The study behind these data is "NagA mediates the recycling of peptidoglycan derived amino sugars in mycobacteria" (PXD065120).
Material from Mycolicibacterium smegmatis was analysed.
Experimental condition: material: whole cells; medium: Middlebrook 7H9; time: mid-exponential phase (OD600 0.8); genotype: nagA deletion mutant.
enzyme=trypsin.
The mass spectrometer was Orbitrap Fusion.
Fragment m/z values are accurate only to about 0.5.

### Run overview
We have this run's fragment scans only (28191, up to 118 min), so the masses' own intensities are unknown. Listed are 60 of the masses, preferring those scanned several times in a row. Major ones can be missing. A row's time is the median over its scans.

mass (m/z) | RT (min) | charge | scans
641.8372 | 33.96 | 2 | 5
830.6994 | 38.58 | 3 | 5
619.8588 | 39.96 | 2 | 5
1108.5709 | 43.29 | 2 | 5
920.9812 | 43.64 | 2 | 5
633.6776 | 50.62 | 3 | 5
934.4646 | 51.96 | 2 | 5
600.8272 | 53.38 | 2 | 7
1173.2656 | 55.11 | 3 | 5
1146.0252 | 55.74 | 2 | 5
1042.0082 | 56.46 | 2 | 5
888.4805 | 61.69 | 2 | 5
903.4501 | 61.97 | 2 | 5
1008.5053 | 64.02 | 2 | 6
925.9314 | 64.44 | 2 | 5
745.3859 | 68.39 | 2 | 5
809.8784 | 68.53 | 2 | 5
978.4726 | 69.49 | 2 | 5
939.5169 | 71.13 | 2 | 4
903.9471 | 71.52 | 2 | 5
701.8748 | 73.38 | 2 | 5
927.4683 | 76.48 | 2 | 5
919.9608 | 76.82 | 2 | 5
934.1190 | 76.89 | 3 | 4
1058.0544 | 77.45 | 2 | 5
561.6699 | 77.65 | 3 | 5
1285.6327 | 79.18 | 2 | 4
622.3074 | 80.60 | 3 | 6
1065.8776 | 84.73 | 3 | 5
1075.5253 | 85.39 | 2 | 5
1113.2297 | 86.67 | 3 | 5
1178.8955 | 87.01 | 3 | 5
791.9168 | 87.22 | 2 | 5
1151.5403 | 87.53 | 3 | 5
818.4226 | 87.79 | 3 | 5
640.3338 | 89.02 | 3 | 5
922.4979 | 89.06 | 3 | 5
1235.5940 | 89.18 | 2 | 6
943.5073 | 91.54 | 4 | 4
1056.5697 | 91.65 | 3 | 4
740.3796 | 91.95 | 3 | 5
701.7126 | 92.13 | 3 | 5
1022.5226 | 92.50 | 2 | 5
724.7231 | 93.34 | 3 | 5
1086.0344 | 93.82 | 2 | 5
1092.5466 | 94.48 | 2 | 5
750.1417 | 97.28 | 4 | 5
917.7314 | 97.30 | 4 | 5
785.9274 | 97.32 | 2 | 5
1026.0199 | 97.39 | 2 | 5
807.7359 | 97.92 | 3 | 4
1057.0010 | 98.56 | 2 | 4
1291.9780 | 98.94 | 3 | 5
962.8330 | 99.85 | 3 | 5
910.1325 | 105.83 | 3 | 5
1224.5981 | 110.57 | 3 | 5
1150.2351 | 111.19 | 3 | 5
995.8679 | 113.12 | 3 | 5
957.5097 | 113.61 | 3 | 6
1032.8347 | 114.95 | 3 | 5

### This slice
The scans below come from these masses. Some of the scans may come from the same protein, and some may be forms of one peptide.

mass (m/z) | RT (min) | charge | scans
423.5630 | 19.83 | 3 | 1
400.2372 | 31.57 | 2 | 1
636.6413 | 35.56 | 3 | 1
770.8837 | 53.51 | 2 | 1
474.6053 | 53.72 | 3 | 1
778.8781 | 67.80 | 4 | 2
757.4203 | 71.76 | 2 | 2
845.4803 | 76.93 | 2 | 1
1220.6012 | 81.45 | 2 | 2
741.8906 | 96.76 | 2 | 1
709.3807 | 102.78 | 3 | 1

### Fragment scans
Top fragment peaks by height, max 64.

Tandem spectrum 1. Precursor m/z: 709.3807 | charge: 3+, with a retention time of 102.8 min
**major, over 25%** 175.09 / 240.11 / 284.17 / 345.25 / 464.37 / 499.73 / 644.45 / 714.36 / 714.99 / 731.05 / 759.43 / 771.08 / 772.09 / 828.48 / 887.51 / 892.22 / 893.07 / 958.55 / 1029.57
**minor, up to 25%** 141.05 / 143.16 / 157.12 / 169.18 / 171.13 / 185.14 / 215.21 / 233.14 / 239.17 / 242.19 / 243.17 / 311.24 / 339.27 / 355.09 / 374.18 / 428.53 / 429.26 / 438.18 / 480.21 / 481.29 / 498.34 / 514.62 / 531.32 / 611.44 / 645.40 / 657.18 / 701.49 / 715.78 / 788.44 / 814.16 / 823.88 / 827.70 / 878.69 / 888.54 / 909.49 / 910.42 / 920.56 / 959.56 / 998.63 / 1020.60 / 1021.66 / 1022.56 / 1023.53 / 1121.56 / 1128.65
Assigned peaks: y1-H2O+ at 157.12, y1+ at 175.09, a2+ at 233.14, y3+ at 345.25, b3+ at 374.18, b9++ at 464.37, y5+ at 531.32, b13-H2O++ at 611.44, y6+ at 644.45, y7+ or b7+ at 759.43, a8+ at 828.48, y9+ at 887.51, y9+ isotope at 888.54, b9-H2O+ at 909.49, y10+ at 958.55, y10+ isotope at 959.56, b10+ at 998.63, y11+ at 1029.57, y12+ at 1128.65
Call: M(+15.99)LLASLNPAAVAAGADIADAVR
Chance of being right: 0.99
Close rivals: none close

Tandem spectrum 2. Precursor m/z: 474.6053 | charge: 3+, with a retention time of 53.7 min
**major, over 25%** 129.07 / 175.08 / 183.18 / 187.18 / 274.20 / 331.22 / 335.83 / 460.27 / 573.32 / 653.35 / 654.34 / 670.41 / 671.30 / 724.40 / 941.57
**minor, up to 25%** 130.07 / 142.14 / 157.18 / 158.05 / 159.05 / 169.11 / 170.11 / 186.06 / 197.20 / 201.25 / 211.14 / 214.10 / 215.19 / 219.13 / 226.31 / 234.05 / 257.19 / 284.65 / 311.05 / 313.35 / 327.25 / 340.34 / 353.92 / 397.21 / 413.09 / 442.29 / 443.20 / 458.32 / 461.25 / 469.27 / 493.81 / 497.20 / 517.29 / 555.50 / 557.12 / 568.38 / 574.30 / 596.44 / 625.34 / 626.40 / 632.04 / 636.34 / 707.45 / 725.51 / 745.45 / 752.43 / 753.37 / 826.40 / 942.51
Assigned peaks: a1+ at 129.07, imm. W at 159.05, y1+ at 175.08, y2-NH3+ at 257.19, y2+ at 274.20, b3+ at 311.05, y3+ at 331.22, y6++ at 335.83, y4-H2O+ at 442.29, y4-NH3+ at 443.20, y4+ at 460.27, y4+ isotope at 461.25, b4+ at 497.20, a5+ at 568.38, y5+ at 573.32, y5+ isotope at 574.30, b5+ at 596.44, b6-NH3+ at 636.34, b6+ at 653.35, b6+ isotope at 654.34, y6+ at 670.41, y6+ isotope at 671.30, b7+ at 752.43, b7+ isotope at 753.37, y8+ at 826.40
Call: RPGWVGVPIEGVR
Chance of being right: 0.99
Close rivals: none close

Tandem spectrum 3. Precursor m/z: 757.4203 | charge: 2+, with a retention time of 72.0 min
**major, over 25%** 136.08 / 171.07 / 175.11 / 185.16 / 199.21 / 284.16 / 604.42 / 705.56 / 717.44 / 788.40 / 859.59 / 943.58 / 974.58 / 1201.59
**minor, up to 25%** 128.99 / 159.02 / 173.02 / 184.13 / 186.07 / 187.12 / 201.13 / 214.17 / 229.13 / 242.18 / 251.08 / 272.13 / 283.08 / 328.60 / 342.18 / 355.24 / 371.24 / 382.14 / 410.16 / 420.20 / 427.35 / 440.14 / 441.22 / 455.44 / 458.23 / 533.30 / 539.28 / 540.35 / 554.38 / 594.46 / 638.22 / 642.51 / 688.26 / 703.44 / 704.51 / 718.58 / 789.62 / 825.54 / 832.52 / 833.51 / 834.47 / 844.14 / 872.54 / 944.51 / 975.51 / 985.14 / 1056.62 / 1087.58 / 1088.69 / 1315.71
Assigned peaks: a2+ at 171.07, y1+ at 175.11, b2+ at 199.21, y2-NH3+ at 229.13, b4-NH3+ at 410.16, y4+ at 420.20, b4+ at 427.35, y5+ at 533.30, b5+ at 540.35, y6+ at 604.42, y7+ at 717.44, y7+ isotope at 718.58, y8+ at 788.40, y9+ at 859.59, y10+ at 974.58, y10+ isotope at 975.51, y11+ at 1087.58, y11+ isotope at 1088.69, y12+ at 1201.59, y13+ at 1315.71
Call: VVNNLDAALALSSAR
Chance of being right: 0.99
Close rivals: none close

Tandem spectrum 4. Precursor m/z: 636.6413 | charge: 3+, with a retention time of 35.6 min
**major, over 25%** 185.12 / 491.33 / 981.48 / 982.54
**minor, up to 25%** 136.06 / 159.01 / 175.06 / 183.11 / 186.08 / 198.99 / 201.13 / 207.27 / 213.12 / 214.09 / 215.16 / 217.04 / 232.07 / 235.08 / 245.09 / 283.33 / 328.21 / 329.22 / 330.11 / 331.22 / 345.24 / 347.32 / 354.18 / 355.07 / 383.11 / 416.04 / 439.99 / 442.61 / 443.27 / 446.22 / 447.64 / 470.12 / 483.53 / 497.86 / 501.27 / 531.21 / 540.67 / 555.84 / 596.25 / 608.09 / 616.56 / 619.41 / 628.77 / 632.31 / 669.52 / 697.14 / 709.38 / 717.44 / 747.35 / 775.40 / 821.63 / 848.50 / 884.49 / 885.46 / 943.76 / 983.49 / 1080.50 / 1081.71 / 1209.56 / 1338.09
Assigned peaks: y1+ at 175.06, a2+ at 185.12, b2+ at 213.12, y2+ at 232.07, y3+ at 345.24, y8++ at 442.61, y4+ at 446.22, y9++ at 491.33, y10++ at 540.67, y11-H2O++ at 596.25, y6+ at 632.31, y13++ at 669.52, y7+ at 747.35, y16++ at 848.50, y8+ at 884.49, y9+ at 981.48, y9+ isotope at 982.54, y10+ at 1080.50, y11+ at 1209.56
Call: LVDENGAEVPHDGETIGR
Chance of being right: 0.99
Close rivals: none close

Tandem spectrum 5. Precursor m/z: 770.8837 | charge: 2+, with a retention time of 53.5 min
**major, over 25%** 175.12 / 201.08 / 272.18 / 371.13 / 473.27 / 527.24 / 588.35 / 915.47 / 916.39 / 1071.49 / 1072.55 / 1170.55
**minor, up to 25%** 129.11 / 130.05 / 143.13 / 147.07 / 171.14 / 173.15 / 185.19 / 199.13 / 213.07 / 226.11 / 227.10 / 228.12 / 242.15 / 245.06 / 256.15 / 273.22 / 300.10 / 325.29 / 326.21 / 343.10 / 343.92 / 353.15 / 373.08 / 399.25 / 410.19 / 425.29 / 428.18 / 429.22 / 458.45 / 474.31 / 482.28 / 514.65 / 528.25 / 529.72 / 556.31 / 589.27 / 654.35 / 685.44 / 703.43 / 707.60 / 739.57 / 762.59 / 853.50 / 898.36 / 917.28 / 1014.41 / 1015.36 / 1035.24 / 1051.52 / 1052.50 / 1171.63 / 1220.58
Assigned peaks: a2+ at 173.15, y1+ at 175.12, b2+ at 201.08, b3+ at 272.18, a4+ or y3-NH3+ at 343.10, b4-H2O+ at 353.15, b4+ at 371.13, y7++ at 410.19, y8++ at 458.45, y4+ at 473.27, y4+ isotope at 474.31, b6+ at 527.24, b6+ isotope at 528.25, y5+ at 588.35, y5+ isotope at 589.27, y6-H2O+ at 685.44, y6+ at 703.43, y8-NH3+ at 898.36, y8+ at 915.47, y8+ isotope at 916.39, y9+ at 1014.41, y9+ isotope at 1015.36, b11-NH3+ at 1051.52, y10+ at 1071.49, y10+ isotope at 1072.55, y11+ at 1170.55, y11+ isotope at 1171.63, b13-H2O+ at 1220.58
Call: EAAVVGVPDDDLGQR
Chance of being right: 0.99
Close rivals: none close

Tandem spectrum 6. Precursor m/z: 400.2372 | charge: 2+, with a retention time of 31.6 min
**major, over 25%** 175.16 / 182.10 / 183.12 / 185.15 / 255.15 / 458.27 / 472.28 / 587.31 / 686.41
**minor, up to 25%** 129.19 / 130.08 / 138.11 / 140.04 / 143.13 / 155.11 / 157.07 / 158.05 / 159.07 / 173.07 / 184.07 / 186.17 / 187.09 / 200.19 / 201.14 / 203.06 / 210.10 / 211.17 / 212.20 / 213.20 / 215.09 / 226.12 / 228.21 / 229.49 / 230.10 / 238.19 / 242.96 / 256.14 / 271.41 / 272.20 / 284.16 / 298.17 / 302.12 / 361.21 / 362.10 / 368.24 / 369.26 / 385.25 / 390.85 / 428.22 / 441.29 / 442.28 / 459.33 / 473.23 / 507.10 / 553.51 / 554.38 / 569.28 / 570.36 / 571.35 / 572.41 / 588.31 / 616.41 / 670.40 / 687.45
Assigned peaks: y1-NH3+ at 158.05, y1+ at 175.16, a2+ at 185.15, b2+ at 213.20, y2-NH3+ at 255.15, y2+ at 272.20, y3-NH3+ at 368.24, y3+ at 385.25, y4+ at 472.28, y4+ isotope at 473.23, y5-H2O+ at 569.28, y5-NH3+ at 570.36, y5+ at 587.31, y5+ isotope at 588.31, y6+ at 686.41, y6+ isotope at 687.45
Call: IVDSLPR
Chance of being right: 0.99
Close rivals: none close

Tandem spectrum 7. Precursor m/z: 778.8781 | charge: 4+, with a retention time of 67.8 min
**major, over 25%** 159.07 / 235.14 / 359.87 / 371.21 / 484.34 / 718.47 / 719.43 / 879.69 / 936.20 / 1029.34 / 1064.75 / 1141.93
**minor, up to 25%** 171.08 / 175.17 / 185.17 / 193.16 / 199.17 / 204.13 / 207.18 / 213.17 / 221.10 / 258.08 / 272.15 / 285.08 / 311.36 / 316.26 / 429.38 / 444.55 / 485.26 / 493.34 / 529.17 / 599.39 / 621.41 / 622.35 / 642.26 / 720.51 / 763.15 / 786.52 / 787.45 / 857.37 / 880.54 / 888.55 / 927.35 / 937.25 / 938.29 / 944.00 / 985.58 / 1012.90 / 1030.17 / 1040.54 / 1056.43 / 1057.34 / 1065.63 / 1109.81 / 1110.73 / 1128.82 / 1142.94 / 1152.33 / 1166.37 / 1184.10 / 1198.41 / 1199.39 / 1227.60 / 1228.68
Assigned peaks: imm. W at 159.07, y1+ at 175.17, b2+ at 285.08, y5++ at 311.36, y6++ at 359.87, y3+ at 371.21, b8++ at 429.38, y4+ at 484.34, y4+ isotope at 485.26, b9++ at 493.34, y5+ at 621.41, b5+ at 642.26, y6+ at 718.47, y6+ isotope at 719.43, y14++ at 786.52, b8+ at 857.37, y16++ at 879.69, y8+ at 888.55, y17++ at 936.20, b9+ at 985.58, b18++ at 1012.90, y18++ at 1029.34, b10+ at 1056.43, b10+ isotope at 1057.34, y19++ at 1064.75, y20++ at 1128.82, b21++ at 1141.93
Call: HM(+15.99)LEDSGAQAWLGERPDDAEGLPHIPVR
Chance of being right: 0.99
Close rivals: none close

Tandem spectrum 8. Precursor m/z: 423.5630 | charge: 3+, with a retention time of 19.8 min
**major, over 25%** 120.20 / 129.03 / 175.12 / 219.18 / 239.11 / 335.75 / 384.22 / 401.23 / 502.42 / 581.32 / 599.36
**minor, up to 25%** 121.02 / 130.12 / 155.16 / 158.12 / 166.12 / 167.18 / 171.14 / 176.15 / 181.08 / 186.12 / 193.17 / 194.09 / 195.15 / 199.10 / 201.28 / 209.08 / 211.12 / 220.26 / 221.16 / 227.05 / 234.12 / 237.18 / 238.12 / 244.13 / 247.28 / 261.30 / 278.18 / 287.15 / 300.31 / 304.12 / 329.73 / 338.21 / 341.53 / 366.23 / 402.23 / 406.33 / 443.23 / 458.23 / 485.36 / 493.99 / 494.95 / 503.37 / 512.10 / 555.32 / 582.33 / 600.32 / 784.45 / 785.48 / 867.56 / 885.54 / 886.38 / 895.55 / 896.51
Assigned peaks: imm. F at 120.20, y1-NH3+ at 158.12, y1+ at 175.12, y3++ at 201.28, a2+ at 219.18, b2+ at 247.28, y2-NH3+ at 287.15, y5++ at 300.31, y2+ at 304.12, b6++ at 335.75, b3-H2O+ at 366.23, b3+ or b7++ at 384.22, y3+ at 401.23, y3+ isotope at 402.23, y8++ at 443.23, b4+ at 485.36, y4+ at 502.42, y9++ at 512.10, y5-H2O+ at 581.32, y5-H2O+ isotope at 582.33, y5+ at 599.36, y5+ isotope at 600.32, y7+ at 784.45, y7+ isotope at 785.48, y8-H2O+ at 867.56, y8+ at 885.54, y8+ isotope at 886.38
Call: FVHTGKPTPER
Chance of being right: 0.99
Close rivals: none close

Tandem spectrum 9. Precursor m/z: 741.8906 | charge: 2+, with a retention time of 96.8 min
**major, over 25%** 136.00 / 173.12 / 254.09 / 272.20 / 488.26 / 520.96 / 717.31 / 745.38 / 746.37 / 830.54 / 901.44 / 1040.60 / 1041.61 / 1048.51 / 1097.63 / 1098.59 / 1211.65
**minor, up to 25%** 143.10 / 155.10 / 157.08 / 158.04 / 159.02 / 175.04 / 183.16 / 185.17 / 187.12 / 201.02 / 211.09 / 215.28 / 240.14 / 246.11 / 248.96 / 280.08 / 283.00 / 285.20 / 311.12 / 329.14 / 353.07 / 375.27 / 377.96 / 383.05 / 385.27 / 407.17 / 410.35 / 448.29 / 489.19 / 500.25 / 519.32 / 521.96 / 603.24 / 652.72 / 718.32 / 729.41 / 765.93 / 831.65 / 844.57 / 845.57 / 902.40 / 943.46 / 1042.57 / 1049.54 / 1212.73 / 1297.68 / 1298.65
Assigned peaks: imm. Y at 136.00, y1-H2O+ at 157.08, y1+ at 175.04, b3-H2O+ at 254.09, b3+ at 272.20, a4+ at 407.17, y3+ at 448.29, y6+ at 745.38, y6+ isotope at 746.37, y7+ at 844.57, y8+ at 901.44, y8+ isotope at 902.40, y9+ at 1048.51, y9+ isotope at 1049.54, y10+ at 1211.65, y10+ isotope at 1212.73
Call: GTLYFGVPTVWSR
Chance of being right: 0.99
Close rivals: none close

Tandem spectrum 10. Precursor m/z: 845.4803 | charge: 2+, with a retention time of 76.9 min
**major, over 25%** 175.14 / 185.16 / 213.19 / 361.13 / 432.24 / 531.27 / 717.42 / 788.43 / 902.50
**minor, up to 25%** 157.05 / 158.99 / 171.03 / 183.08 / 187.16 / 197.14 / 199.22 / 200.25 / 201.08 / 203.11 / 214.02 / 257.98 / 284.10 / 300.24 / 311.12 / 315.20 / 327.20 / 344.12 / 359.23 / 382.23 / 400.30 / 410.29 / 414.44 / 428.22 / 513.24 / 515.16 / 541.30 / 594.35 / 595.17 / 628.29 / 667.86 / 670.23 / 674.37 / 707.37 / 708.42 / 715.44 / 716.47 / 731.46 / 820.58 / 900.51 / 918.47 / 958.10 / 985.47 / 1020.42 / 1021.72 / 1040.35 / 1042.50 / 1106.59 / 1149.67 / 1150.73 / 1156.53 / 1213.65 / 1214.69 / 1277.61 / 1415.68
Assigned peaks: b2+ at 171.03, y4-H2O+ at 382.23, y4+ at 400.30, b5-H2O+ at 410.29, b5+ at 428.22, a6+ at 513.24, b6+ at 541.30, y6+ at 594.35, b7+ at 670.23, y7+ at 707.37, y8+ at 820.58, y11+ at 1149.67, y11+ isotope at 1150.73
Call: IGAGEIETVLLGHPGVK
Chance of being right: 0.90
Close rivals: none close

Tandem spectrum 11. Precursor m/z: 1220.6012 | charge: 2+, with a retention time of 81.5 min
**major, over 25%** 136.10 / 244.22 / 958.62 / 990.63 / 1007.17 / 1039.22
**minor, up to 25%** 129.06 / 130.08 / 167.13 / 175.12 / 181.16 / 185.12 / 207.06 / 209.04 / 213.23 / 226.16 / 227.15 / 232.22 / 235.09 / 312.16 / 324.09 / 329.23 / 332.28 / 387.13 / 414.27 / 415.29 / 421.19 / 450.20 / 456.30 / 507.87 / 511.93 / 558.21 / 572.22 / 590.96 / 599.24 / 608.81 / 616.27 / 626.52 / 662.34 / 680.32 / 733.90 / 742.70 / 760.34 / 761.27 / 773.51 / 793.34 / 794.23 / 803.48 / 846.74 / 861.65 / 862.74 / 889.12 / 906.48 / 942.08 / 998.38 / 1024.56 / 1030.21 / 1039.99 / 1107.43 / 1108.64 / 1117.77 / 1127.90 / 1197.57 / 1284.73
Assigned peaks: y1-H2O+ at 129.06, a2+ at 207.06, y2-H2O+ at 226.16, y2-NH3+ at 227.15, b2+ at 235.09, y2+ at 244.22, y4+ at 414.27, b5+ at 558.21, y6+ at 616.27, y8+ at 760.34, y9+ at 861.65, y18++ at 942.08, y19++ at 990.63, y10+ at 1024.56, y20++ at 1039.22, y12+ at 1284.73
Call: YAEPPPESTAIIM(+15.99)YTSGTTGLPK
Chance of being right: 0.99
Close rivals: none close

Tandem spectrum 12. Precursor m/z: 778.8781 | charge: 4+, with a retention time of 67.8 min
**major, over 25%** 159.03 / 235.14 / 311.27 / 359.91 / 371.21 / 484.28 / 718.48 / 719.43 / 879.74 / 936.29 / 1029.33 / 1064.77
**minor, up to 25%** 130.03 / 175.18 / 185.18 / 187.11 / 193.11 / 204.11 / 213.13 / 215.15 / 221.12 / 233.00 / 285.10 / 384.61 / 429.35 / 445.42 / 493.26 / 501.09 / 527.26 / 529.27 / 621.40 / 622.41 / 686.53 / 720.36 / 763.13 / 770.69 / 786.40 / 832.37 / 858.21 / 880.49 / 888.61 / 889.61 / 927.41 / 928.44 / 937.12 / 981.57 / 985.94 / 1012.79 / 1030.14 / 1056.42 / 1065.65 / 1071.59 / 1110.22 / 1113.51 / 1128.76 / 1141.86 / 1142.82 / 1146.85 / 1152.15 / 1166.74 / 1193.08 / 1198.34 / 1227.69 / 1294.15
Same precursor as scan 7 and at about the same time. The peaks in common include scan 7's y6+, y6++, y8+, y16++, y17++, y18++, y19++ and y20++.
Assigned peaks: imm. W at 159.03, y1+ at 175.18, b2+ at 285.10, y5++ at 311.27, y6++ at 359.91, y3+ at 371.21, b8++ at 429.35, y4+ at 484.28, b9++ at 493.26, b4+ at 527.26, y5+ at 621.40, y18+++ at 686.53, y6+ at 718.48, y6+ isotope at 719.43, b7+ or y14++ at 786.40, y16++ at 879.74, y8+ at 888.61, y17++ at 936.29, y18++ at 1029.33, b10+ at 1056.42, y19++ at 1064.77, y10-NH3+ at 1071.59, y20++ at 1128.76, y22++ at 1193.08, b22++ at 1198.34
Call: HM(+15.99)LEDSGAQAWLGERPDDAEGLPHIPVR
Chance of being right: 0.99
Close rivals: none close

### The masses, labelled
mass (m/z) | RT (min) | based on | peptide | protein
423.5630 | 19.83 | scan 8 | FVHTGKPTPER | Acyl-CoA synthase (A0R2H4)
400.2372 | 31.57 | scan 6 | IVDSLPR | Acyl-CoA synthase (A0R2H4)
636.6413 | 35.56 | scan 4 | LVDENGAEVPHDGETIGR | Acyl-CoA synthase (A0R2H4)
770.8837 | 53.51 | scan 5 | EAAVVGVPDDDLGQR | Acyl-CoA synthase (A0R2H4)
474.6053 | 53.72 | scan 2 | RPGWVGVPIEGVR | Acyl-CoA synthase (A0R2H4)
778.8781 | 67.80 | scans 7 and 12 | HM(+15.99)LEDSGAQAWLGERPDDAEGLPHIPVR | Acyl-CoA synthase (A0R2H4)
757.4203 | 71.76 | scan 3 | VVNNLDAALALSSAR | Acyl-CoA synthase (A0R2H4)
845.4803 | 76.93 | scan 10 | IGAGEIETVLLGHPGVK | Acyl-CoA synthase (A0R2H4)
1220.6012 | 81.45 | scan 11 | YAEPPPESTAIIM(+15.99)YTSGTTGLPK | Acyl-CoA synthase (A0R2H4)
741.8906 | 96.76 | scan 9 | GTLYFGVPTVWSR | Acyl-CoA synthase (A0R2H4)
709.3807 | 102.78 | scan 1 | M(+15.99)LLASLNPAAVAAGADIADAVR | Acyl-CoA synthase (A0R2H4)

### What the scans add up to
- Scans 1, 2, 3, 4, 5, 6, 7, 8, 9, 10, 11 and 12: 11 peptides of Acyl-CoA synthase (MSMEG_5114, A0R2H4). These scans cover residues 1-22, 88-115, 124-146, 200-210, 216-243, 290-302, 305-322, 383-414 and 447-453 of its 468 residues.